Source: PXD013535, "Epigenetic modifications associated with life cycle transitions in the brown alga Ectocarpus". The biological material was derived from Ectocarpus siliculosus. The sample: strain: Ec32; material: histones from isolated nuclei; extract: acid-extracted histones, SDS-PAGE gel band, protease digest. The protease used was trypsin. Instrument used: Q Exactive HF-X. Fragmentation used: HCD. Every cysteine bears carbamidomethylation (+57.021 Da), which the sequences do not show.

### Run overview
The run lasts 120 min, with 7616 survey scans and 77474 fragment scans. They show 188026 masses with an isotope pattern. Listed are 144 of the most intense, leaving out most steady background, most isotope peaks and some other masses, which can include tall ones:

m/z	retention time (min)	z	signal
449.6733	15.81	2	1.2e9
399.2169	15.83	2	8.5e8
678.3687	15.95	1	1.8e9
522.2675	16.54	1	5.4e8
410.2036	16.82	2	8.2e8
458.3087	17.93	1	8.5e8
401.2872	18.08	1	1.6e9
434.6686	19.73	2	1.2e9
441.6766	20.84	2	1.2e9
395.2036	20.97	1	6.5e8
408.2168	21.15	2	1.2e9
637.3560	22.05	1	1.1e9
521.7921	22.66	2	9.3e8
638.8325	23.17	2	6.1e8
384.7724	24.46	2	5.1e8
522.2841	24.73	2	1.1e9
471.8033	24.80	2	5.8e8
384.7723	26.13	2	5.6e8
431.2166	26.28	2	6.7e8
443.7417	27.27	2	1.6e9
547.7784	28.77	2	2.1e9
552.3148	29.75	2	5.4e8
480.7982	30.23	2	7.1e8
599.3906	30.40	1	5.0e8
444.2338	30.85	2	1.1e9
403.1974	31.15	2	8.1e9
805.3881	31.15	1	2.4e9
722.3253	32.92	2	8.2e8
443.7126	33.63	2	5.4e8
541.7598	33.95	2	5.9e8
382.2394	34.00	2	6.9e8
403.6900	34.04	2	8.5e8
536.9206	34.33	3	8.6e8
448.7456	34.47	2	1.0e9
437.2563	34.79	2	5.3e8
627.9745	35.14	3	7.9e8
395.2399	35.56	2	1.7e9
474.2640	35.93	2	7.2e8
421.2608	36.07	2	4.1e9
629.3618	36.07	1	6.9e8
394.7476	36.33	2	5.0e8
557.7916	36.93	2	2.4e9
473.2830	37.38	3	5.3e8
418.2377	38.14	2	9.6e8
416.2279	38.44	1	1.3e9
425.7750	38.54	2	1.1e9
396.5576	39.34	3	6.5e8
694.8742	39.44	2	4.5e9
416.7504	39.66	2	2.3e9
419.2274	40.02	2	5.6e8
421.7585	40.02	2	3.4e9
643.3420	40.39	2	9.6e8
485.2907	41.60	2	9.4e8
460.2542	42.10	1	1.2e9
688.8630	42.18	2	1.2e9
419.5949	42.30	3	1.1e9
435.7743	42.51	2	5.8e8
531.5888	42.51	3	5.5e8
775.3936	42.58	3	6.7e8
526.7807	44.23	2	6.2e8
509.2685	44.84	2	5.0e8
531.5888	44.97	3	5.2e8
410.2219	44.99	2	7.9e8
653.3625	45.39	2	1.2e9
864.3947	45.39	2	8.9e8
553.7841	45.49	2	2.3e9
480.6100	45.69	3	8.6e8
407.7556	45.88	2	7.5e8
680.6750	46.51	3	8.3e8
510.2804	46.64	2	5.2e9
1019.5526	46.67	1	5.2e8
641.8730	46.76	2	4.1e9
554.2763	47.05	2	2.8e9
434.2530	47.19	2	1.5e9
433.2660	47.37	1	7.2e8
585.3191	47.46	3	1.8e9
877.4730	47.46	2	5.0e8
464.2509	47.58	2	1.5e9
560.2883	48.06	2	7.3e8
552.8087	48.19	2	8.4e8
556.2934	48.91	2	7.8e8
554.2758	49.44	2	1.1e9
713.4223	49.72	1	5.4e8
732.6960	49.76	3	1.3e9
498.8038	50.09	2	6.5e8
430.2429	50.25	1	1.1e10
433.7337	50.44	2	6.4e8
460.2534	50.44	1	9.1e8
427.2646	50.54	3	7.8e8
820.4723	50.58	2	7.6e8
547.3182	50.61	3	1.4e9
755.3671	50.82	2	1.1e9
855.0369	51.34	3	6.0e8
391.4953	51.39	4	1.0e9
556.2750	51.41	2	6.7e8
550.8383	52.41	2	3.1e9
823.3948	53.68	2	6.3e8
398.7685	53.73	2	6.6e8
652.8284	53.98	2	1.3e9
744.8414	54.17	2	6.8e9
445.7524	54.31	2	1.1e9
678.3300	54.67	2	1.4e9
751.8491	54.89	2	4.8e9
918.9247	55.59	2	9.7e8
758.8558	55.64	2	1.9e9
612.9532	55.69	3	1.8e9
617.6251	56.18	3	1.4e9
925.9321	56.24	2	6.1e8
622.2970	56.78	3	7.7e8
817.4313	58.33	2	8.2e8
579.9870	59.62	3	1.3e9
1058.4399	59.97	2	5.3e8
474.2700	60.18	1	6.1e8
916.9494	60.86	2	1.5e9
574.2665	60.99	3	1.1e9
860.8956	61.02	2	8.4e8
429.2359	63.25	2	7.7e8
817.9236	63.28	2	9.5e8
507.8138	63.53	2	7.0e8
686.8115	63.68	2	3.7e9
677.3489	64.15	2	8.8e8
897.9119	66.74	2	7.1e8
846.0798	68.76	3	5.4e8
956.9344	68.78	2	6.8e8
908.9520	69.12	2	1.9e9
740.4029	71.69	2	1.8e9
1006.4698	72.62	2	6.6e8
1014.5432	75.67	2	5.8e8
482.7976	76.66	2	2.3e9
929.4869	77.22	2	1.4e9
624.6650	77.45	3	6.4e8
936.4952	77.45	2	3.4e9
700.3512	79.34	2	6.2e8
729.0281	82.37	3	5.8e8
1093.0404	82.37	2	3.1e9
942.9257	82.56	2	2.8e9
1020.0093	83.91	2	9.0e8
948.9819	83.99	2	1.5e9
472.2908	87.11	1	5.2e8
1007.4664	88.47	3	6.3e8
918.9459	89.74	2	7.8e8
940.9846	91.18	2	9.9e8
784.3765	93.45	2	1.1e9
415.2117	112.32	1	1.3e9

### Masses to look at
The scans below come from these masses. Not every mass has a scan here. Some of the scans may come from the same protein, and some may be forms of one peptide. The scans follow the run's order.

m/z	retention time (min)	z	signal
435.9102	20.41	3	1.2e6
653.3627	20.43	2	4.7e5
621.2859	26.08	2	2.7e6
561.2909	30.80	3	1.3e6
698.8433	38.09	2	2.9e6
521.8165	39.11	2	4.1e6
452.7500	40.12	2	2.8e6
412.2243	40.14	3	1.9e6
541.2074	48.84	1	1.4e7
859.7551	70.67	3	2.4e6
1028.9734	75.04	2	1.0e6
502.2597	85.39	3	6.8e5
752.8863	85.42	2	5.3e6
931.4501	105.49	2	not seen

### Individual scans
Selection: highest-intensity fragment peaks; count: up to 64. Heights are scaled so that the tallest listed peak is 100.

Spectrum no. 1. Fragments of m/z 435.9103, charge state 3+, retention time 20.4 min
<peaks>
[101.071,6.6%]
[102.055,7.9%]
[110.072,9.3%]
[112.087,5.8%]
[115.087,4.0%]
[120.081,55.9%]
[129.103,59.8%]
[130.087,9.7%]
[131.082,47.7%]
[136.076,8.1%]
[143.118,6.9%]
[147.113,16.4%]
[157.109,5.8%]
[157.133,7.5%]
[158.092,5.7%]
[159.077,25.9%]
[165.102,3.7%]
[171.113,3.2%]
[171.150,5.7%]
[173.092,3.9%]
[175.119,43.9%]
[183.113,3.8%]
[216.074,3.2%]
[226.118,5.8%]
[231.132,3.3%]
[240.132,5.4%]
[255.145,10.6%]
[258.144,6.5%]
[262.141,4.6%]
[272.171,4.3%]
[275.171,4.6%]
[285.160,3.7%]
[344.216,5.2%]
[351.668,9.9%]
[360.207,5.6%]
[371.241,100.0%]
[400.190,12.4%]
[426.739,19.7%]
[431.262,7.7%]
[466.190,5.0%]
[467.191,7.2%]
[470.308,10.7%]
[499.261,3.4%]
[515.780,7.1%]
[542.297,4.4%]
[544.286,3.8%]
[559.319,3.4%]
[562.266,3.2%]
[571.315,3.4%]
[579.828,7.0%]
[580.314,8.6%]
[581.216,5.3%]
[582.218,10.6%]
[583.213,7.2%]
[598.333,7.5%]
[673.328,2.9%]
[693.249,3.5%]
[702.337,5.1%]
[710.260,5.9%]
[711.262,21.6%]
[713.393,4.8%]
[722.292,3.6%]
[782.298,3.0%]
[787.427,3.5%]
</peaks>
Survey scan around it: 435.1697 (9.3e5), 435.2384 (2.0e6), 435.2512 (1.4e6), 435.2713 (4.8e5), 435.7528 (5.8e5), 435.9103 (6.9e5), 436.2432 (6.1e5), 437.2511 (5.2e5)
Assigned peaks:
- 147.113: y1 +K
- 275.171: y2 +Q
- 431.262: y4 +GV
- 559.319: y5 +Q
- 787.427: y7 +EV
- 515.780: y9++ +DK
- 579.828: y10++ +K
- 580.314: b10++
- 129.103: y1-H2O
- 130.087: y1-NH3
- 258.144: y2-NH3
- 542.297: y5-NH3
- 101.071: immonium Q
- 102.055: immonium E
- 120.081: immonium F
Leading candidate: FKDKEVQGVQK
Probability: 99%
From: Heat shock protein 70 (Hsp, D8LBY7)

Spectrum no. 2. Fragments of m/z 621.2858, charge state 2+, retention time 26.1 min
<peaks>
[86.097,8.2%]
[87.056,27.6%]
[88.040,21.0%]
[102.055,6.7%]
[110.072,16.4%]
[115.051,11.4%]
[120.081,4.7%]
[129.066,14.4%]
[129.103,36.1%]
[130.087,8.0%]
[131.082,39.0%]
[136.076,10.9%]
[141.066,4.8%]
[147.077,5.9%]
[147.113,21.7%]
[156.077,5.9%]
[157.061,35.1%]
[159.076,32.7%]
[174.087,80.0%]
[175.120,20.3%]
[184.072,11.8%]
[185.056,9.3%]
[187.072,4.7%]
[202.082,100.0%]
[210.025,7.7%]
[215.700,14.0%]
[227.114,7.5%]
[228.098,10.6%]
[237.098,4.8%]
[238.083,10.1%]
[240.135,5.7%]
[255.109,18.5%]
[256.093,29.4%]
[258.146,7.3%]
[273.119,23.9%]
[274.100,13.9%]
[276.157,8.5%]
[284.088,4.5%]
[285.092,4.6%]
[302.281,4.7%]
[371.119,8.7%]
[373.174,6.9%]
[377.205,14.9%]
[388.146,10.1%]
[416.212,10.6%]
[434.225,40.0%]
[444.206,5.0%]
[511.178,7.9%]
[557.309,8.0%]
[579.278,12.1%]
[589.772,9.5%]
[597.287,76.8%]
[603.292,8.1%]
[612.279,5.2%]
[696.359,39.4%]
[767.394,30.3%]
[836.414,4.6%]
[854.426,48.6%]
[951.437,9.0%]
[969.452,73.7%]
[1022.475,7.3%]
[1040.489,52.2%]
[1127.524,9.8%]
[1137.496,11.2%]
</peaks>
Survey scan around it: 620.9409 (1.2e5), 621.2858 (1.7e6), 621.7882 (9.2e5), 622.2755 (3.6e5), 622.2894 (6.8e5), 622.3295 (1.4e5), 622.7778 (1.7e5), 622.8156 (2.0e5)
Assigned peaks:
- 147.113: y1 +K
- 276.157: y2 +E
- 377.205: y3 +T
- 434.225: y4 +G
- 597.287: y5 +Y
- 696.359: y6 +V
- 767.394: y7 +A
- 854.426: y8 +S
- 969.452: y9 +D
- 1040.489: y10 +A
- 1127.524: y11 +S
- 202.082: b2 +NS
- 273.119: b3 +A
- 388.146: b4 +D
- 129.103: y1-H2O
- 130.087: y1-NH3
- 258.146: y2-H2O
- 416.212: y4-H2O
- 579.278: y5-H2O
- 836.414: y8-H2O
- 951.437: y9-H2O
- 1022.475: y10-H2O
- 184.072: b2-H2O
- 185.056: b2-NH3
- 255.109: b3-H2O
- 256.093: b3-NH3
- 371.119: b4-NH3
- 87.056: a1
- 174.087: a2
- 612.279: parent-H2O++
- 131.082: internal SA-CO
- 141.066: internal SA-H2O
- 159.076: internal SA
- 187.072: internal AD
- 373.174: internal DSAV
- 88.040: immonium D
- 102.055: immonium E
- 136.076: immonium Y
Leading candidate: NSADSAVYGTEK
Probability: 99%
From: Heat shock protein 70 (Hsp, D8LBY7)

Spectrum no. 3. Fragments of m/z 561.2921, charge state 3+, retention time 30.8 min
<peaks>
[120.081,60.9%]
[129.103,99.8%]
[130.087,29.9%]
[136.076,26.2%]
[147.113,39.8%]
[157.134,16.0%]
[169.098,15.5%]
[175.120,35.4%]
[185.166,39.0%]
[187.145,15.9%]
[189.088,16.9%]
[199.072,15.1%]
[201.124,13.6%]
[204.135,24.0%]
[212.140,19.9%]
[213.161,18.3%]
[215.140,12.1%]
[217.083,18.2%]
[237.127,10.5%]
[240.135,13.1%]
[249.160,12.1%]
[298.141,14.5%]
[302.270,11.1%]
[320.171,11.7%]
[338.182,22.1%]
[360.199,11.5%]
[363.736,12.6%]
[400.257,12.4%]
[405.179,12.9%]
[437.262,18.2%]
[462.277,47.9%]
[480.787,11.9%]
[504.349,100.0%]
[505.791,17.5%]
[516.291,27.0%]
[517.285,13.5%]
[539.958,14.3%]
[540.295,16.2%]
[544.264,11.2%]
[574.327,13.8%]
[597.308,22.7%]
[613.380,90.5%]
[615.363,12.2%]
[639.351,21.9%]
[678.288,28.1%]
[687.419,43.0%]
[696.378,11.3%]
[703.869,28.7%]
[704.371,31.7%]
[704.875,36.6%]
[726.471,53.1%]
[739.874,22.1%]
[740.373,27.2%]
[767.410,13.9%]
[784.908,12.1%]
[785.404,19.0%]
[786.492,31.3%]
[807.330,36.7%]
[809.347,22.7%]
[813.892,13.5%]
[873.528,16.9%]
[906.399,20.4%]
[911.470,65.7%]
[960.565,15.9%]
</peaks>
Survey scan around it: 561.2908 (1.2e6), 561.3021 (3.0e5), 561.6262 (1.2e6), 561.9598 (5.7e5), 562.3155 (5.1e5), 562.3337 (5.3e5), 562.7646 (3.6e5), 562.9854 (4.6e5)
Assigned peaks:
- 147.113: y1 +K
- 204.135: y2 +G
- 400.257: y4 +PV
- 613.380: y6 +GR
- 726.471: y7 +L
- 363.736: y7++
- 873.528: y8 +F
- 960.565: y9 +S
- 480.787: y9++
- 639.351: y12++ +TSE
- 703.869: y13++ +E
- 405.179: b3 +M[+15.9949]KE
- 739.874: b13++
- 129.103: y1-H2O
- 130.087: y1-NH3
- 212.140: b2-CH4SO
- 539.958: parent-CH4SO+++
- 120.081: immonium F
- 540.295: parent-CH4SO+++ 13C
- 704.371: y13++ 13C
- 704.875: y13++ 13C2
- 740.373: b13++ 13C
Leading candidate: M[+15.9949]KETSESFLGRPVGK
Probability: 99%
From: Heat shock protein 70 (Hsp, D8LBY7)

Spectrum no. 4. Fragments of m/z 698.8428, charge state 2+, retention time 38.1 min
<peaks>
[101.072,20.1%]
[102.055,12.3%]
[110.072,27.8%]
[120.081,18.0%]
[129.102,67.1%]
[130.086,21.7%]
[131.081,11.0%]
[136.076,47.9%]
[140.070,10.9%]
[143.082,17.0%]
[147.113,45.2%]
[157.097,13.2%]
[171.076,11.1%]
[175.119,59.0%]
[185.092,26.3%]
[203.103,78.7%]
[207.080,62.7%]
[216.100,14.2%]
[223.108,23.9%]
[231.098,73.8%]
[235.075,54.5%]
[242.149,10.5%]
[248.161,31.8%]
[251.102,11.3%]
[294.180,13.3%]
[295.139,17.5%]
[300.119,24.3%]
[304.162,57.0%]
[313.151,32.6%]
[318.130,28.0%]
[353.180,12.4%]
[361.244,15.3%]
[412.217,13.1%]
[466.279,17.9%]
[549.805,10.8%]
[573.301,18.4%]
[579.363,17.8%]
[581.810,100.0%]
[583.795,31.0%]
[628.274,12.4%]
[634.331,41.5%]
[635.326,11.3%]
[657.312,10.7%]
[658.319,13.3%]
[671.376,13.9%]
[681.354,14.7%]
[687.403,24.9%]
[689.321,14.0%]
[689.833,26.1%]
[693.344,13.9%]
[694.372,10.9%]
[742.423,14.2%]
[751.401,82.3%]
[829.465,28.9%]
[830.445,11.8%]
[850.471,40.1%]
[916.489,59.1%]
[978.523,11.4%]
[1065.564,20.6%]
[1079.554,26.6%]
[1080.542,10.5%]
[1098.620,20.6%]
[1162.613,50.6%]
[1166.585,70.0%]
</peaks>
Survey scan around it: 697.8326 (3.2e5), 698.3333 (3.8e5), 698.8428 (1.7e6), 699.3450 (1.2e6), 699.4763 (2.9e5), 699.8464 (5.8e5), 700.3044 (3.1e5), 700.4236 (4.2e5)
Assigned peaks:
- 147.113: y1 +K
- 248.161: y2 +T
- 361.244: y3 +L
- 751.401: y7
- 850.471: y8 +V
- 978.523: y9 +Q
- 1065.564: y10 +S
- 1162.613: y11 +P
- 581.810: y11++
- 235.075: b2 +M[+15.9949]S
- 129.102: y1-H2O
- 130.086: y1-NH3
- 687.403: y7-CH4SO
- 1098.620: y11-CH4SO
- 573.301: y11-NH3++
- 171.076: b2-CH4SO
- 628.274: b6-H2O
- 207.080: a2
- 689.833: parent-H2O++
- 295.139: internal PSQ-H2O
- 313.151: internal PSQ
- 412.217: internal PSQV
- 101.072: immonium Q
Leading candidate: M[+15.9949]SPSQVGSM[+15.9949]VLTK
Probability: 99%
From: Heat shock protein 70 (Hsp, D8LBY7)

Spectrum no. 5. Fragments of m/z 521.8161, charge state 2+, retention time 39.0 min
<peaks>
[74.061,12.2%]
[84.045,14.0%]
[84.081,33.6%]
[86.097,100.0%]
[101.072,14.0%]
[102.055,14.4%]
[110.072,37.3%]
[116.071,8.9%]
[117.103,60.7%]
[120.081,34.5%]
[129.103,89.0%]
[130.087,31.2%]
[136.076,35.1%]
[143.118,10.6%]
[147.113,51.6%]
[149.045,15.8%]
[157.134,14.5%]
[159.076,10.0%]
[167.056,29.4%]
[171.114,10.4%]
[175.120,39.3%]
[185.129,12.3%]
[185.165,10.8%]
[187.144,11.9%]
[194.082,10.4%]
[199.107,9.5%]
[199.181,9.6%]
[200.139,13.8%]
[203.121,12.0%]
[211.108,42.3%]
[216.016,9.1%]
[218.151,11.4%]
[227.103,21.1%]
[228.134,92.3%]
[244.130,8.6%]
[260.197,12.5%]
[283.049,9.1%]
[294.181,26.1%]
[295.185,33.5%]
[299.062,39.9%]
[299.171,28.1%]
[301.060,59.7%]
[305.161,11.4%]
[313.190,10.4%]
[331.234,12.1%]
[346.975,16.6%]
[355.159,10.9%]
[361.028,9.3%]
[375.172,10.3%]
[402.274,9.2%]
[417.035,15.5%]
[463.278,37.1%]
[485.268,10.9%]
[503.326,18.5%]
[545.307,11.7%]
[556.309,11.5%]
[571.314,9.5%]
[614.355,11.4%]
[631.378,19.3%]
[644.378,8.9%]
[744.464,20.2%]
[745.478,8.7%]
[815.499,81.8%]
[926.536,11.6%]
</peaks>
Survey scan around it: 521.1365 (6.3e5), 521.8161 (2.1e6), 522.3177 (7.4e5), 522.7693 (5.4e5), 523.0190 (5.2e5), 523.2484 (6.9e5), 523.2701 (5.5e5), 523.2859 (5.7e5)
Assigned peaks:
- 147.113: y1 +K
- 260.197: y2 +L
- 331.234: y3 +A
- 402.274: y4 +A
- 631.378: y6 +QT
- 744.464: y7 +L
- 815.499: y8 +A
- 228.134: b2 +VQ
- 299.171: b3 +A
- 129.103: y1-H2O
- 130.087: y1-NH3
- 614.355: y6-NH3
- 926.536: y9-NH3
- 463.278: y9-H2O++
- 211.108: b2-NH3
- 200.139: a2
- 244.130: internal TAA
- 313.190: internal QAL
- 74.061: immonium T
- 84.045: immonium Q-NH3
- 84.081: immonium K-NH3
- 86.097: immonium L/I
- 101.072: immonium Q
Leading candidate: VQALQTAALK
Probability: 99%
From: Heat shock protein 70 (Hsp, D8LBY7)

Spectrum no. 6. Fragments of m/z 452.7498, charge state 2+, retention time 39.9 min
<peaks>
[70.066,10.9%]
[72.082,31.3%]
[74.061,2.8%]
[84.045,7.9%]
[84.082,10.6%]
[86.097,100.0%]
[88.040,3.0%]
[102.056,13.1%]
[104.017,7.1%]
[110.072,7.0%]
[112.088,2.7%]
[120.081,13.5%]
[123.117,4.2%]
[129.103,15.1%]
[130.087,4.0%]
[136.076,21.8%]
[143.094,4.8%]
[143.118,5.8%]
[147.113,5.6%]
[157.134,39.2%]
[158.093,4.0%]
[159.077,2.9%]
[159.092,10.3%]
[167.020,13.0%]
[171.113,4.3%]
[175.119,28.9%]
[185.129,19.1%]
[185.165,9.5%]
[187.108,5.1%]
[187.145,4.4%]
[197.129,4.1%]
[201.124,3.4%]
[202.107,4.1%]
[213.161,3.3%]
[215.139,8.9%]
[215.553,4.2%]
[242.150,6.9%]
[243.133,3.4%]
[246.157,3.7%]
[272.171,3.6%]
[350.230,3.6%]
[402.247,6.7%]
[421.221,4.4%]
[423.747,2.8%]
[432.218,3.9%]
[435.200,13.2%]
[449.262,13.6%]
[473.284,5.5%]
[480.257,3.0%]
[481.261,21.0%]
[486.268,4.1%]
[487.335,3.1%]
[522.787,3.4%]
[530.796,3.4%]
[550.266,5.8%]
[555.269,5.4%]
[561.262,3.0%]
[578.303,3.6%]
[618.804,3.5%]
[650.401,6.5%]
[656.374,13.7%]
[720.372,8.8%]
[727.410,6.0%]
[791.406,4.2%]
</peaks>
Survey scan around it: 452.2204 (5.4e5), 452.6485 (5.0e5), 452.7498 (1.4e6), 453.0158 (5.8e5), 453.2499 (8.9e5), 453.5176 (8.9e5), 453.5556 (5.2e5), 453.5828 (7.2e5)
Assigned peaks:
- 175.119: y1 +R
- 421.221: y3 +VM[+15.9949]
- 550.266: y4 +E
- 720.372: y6 +GL
- 791.406: y7 +A
- 185.129: b2 +IA
- 242.150: b3 +G
- 158.093: y1-NH3
- 486.268: y4-CH4SO
- 656.374: y6-CH4SO
- 727.410: y7-CH4SO
- 157.134: a2
- 143.118: internal GL-CO
- 171.113: internal GL
- 215.139: internal LE-CO
- 243.133: internal LE
- 72.082: immonium V
- 84.045: immonium E-H2O
- 86.097: immonium L/I
- 102.056: immonium E
- 112.088: immonium R-NH3
Leading candidate: IAGLEVM[+15.9949]R
Probability: 99%
From: Heat shock protein 70 (Hsp, D8LBY7)

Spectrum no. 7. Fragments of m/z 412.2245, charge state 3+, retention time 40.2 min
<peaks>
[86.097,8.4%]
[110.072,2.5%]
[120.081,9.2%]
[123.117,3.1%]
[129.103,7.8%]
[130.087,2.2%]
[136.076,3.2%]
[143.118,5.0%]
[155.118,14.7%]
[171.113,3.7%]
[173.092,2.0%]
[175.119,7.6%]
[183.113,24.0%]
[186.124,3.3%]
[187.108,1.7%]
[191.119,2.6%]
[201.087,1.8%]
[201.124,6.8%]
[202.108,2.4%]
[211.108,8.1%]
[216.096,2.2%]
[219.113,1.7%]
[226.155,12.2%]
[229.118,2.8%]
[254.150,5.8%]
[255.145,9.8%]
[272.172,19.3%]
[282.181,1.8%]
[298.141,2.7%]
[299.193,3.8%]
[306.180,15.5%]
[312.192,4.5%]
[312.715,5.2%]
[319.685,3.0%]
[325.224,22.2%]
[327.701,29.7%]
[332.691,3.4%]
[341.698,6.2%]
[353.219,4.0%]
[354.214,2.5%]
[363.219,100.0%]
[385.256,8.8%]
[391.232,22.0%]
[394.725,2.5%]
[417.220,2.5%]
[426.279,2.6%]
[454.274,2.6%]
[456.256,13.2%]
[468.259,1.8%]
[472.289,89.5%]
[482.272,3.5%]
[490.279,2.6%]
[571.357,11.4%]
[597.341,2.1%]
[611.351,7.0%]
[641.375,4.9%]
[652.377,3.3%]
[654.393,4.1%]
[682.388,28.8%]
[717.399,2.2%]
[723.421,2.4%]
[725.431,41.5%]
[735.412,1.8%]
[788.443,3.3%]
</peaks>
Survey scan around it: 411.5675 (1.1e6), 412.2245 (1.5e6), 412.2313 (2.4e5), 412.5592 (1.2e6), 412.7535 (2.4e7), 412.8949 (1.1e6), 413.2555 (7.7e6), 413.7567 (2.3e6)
Assigned peaks:
- 175.119: y1 +R
- 456.256: y4 +PPS
- 641.375: y6 +GK
- 788.443: y7 +F
- 394.725: y7++
- 468.259: y8++ +F
- 229.118: b2 +VE
- 211.108: b2-H2O
- 201.124: a2
- 120.081: immonium F
Leading candidate: VEAFFGKPPSR
Probability: 85%
From: Heat shock protein 70 (Hsp, D8LBY7)

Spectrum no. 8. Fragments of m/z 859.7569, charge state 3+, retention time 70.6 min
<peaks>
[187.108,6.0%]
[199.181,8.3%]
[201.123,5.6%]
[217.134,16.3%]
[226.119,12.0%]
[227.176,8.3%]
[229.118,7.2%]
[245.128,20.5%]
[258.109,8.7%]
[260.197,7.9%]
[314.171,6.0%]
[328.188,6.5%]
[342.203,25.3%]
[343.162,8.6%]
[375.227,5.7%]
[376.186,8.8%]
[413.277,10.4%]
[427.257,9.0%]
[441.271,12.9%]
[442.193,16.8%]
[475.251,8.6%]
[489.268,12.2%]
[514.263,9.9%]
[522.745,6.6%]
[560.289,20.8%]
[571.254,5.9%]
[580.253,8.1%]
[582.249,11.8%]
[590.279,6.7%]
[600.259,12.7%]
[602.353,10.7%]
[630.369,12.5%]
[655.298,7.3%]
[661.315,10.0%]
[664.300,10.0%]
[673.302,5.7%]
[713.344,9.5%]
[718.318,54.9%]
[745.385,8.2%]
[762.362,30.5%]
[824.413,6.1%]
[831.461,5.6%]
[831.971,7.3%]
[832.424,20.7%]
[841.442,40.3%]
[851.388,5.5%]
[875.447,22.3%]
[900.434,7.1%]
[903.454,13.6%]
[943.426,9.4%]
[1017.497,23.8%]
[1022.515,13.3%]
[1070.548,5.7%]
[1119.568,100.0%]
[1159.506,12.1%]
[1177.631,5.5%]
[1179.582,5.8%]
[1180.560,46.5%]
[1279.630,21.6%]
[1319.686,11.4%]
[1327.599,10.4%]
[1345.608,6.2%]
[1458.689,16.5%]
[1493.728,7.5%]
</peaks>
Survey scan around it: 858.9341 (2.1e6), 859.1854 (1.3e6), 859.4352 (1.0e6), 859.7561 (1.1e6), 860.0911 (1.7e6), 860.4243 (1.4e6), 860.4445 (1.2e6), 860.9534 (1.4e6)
Assigned peaks:
- 475.251: y5
- 590.279: y6 +D
- 661.315: y7 +A
- 762.362: y8 +T
- 875.447: y9 +I
- 1022.515: y10 +F
- 1119.568: y11 +P
- 560.289: y11++
- 1319.686: y13 +SL
- 514.263: b4
- 718.318: b6 +GM[+15.9949]
- 943.426: b8 +PQ
- 522.745: b9++ +T
- 1159.506: b10 +D
- 580.253: b10++
- 1345.608: b12 +VS
- 673.302: b12++
- 1458.689: b13 +L
- 571.254: b10-H2O++
- 1327.599: b12-H2O
- 664.300: b12-H2O++
- 187.108: internal VS
- 201.123: internal SL
- 217.134: internal PF-CO
- 226.119: internal PQ
- 229.118: internal LD
- 245.128: internal PF
- 442.193: internal PQTD
Leading candidate: RELDGM[+15.9949]PQTDVSLPFITADSSGPK
Probability: 99%
From: Heat shock protein 70 (Hsp, D8LBY7)

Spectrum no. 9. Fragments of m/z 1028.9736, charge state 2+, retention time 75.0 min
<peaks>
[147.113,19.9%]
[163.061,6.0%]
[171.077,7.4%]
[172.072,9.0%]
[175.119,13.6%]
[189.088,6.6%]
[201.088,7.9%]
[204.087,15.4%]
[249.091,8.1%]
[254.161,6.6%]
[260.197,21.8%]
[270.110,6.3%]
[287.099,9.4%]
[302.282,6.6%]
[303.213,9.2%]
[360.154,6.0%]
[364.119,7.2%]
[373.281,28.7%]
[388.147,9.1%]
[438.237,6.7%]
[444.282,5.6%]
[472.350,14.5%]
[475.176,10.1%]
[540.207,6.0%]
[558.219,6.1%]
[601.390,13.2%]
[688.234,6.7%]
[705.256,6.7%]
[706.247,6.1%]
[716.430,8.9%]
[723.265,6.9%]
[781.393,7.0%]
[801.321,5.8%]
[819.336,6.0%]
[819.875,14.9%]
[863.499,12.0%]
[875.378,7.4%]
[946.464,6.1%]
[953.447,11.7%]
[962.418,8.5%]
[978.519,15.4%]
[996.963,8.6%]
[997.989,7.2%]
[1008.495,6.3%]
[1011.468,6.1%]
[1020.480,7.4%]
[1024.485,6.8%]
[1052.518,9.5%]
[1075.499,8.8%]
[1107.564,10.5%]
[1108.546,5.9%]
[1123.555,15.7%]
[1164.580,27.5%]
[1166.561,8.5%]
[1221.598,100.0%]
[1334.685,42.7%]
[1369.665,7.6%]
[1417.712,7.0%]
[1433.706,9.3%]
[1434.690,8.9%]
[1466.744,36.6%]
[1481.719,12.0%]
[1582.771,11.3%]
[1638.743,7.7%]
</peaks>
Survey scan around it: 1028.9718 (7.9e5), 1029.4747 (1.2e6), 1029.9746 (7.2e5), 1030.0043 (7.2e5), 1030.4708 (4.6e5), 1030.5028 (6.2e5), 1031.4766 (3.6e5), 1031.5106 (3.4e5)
Assigned peaks:
- 147.113: y1 +K
- 260.197: y2 +L
- 373.281: y3 +L
- 472.350: y4 +V
- 601.390: y5 +E
- 716.430: y6 +D
- 863.499: y7 +F
- 978.519: y8 +D
- 1107.564: y9 +E
- 1164.580: y10 +G
- 1221.598: y11 +G
- 1334.685: y12 +L
- 1481.719: y13 +M[+15.9949]
- 1582.771: y14 +T
- 189.088: b2 +ST
- 360.154: b4 +NG
- 475.176: b5 +D
- 723.265: b7 +TM[+15.9949]
- 171.077: b2-H2O
- 558.219: b6-H2O
- 705.256: b7-H2O
- 706.247: b7-NH3
- 172.072: internal NG
- 249.091: internal TM[+15.9949]
- 287.099: internal NGD
- 364.119: internal DTM[+15.9949]
- 388.147: internal TNGD
Leading candidate: STNGDTM[+15.9949]LGGEDFDEVLLK
Probability: 99%
From: Heat shock protein 70 (Hsp, D8LBY7)

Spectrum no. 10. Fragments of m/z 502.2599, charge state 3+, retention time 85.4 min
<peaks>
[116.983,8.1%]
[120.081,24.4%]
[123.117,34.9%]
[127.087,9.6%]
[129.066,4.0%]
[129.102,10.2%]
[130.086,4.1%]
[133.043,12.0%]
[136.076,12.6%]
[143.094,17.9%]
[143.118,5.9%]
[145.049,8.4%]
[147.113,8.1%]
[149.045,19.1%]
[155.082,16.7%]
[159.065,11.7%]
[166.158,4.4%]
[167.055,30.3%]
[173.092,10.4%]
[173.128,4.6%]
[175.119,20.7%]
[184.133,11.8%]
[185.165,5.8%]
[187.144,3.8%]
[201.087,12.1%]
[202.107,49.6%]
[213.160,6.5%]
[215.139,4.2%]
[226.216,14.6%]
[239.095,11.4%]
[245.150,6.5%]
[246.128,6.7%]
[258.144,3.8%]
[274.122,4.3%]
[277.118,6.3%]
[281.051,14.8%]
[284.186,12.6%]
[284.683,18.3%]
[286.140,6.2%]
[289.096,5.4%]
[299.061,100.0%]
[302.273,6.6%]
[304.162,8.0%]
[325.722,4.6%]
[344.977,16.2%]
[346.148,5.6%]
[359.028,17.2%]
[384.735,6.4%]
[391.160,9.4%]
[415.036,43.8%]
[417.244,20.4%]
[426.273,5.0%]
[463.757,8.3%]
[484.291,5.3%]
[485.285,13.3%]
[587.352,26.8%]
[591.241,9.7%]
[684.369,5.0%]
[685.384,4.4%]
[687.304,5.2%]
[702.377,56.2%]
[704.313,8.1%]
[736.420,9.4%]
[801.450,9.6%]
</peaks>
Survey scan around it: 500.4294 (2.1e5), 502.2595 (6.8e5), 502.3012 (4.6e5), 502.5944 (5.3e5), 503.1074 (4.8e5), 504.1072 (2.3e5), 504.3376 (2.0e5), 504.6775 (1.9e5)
Assigned peaks:
- 175.119: y1 +R
- 304.162: y2 +E
- 417.244: y3 +I
- 587.352: y5 +GL
- 702.377: y6 +D
- 801.450: y7 +V
- 201.087: b2 +AE
- 591.241: b5 +FEN
- 684.369: y6-H2O
- 687.304: b6-NH3
- 173.092: a2
- 286.140: internal DGL
- 391.160: internal FEN
- 120.081: immonium F
Leading candidate: AEFENLVDGLIER
Probability: 99%
From: Heat shock protein 70 (Hsp, D8LBY7)

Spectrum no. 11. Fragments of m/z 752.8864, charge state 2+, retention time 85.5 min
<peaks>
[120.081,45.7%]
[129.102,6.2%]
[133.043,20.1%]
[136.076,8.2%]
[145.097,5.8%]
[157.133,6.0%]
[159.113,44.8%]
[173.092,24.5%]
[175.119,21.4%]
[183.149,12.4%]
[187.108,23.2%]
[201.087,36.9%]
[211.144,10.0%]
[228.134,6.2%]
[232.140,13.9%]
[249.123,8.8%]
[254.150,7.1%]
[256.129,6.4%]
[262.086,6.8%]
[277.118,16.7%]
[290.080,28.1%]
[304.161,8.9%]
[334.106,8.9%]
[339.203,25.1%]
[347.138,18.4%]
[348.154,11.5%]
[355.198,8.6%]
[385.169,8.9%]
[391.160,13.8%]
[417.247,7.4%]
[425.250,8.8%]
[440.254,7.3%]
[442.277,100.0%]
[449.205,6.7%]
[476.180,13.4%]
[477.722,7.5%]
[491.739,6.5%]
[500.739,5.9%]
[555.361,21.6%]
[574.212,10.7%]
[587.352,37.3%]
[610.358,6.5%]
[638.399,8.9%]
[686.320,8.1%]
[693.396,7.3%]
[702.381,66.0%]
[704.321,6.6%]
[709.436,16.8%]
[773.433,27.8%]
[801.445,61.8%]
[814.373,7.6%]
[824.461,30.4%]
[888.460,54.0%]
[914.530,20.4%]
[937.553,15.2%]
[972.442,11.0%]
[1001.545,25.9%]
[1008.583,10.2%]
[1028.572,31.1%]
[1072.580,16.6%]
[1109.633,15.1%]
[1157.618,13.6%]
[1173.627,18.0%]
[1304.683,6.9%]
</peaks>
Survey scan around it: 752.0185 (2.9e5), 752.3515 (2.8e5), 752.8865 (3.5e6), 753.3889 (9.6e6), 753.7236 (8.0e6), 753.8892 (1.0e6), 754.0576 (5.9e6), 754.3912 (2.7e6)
Same neutral mass as scan 10, in a different charge state and at about the same time. Recurring here: that scan's b2, y1, y2, y3, y5, y6 and y7.
Assigned peaks:
- 175.119: y1 +R
- 304.161: y2 +E
- 417.247: y3 +I
- 587.352: y5 +GL
- 702.381: y6 +D
- 801.445: y7 +V
- 914.530: y8 +L
- 1028.572: y9 +N
- 1157.618: y10 +E
- 1304.683: y11 +F
- 201.087: b2 +AE
- 348.154: b3 +F
- 704.321: b6 +ENL
- 574.212: b5-NH3
- 686.320: b6-H2O
- 173.092: a2
- 391.160: internal FEN
- 120.081: immonium F
Leading candidate: AEFENLVDGLIER
Probability: 99%
From: Heat shock protein 70 (Hsp, D8LBY7)
Probably mixed in: SVCEPLQTGITAIDAM[+15.9949]IPIGR (3+), giving b2 187.108, y2 232.140, b3 347.138, y4 442.277, b4 476.180, y5 555.361, y7 773.433, b7 814.373, y8 888.460, b9 972.442, y9 1001.545, y10 1072.580, y11 1173.627

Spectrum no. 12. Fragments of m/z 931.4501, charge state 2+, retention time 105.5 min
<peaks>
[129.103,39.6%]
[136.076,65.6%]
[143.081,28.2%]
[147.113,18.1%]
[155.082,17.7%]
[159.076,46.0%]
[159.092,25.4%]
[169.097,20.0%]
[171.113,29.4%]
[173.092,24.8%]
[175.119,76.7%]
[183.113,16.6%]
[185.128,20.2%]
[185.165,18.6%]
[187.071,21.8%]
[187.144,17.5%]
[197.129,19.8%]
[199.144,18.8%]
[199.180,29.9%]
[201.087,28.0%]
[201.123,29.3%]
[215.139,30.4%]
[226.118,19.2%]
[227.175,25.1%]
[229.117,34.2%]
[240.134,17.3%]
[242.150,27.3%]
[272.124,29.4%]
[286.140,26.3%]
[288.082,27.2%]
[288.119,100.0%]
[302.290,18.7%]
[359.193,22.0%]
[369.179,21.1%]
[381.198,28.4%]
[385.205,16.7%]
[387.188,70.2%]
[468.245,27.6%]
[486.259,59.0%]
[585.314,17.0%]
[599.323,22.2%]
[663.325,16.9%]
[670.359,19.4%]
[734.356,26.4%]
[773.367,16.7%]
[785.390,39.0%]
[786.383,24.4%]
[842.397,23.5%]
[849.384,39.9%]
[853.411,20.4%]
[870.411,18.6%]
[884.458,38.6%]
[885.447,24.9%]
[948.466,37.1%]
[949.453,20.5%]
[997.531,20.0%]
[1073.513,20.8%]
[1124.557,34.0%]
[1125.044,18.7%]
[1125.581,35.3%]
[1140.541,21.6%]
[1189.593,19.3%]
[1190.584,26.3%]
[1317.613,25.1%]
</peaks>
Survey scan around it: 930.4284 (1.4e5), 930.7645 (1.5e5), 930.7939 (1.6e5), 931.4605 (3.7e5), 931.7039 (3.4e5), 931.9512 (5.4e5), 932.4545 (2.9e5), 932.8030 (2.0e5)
Assigned peaks: nothing assigned
Leading candidate: no reliable match

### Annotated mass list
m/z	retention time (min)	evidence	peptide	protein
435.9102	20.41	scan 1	FKDKEVQGVQK	Hsp
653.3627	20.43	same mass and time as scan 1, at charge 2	FKDKEVQGVQK	Hsp
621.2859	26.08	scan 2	NSADSAVYGTEK	Hsp
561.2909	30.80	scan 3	M[+15.9949]KETSESFLGRPVGK	Hsp
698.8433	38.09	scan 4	M[+15.9949]SPSQVGSM[+15.9949]VLTK	Hsp
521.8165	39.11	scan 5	VQALQTAALK	Hsp
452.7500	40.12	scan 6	IAGLEVM[+15.9949]R	Hsp
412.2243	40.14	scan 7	VEAFFGKPPSR	Hsp
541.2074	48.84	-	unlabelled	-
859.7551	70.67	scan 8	RELDGM[+15.9949]PQTDVSLPFITADSSGPK	Hsp
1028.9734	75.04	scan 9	STNGDTM[+15.9949]LGGEDFDEVLLK	Hsp
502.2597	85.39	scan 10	AEFENLVDGLIER	Hsp
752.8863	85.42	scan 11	AEFENLVDGLIER	Hsp
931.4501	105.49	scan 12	unlabelled	-

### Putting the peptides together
- Scans 1, 2, 3, 4, 5, 6, 7, 8, 9, 10 and 11: 10 peptides of Heat shock protein 70 (Hsp, D8LBY7). These scans cover residues 122-132, 155-182, 205-212, 260-278, 311-334, 343-355, 393-403, 577-588 and 628-637 of its 688 residues.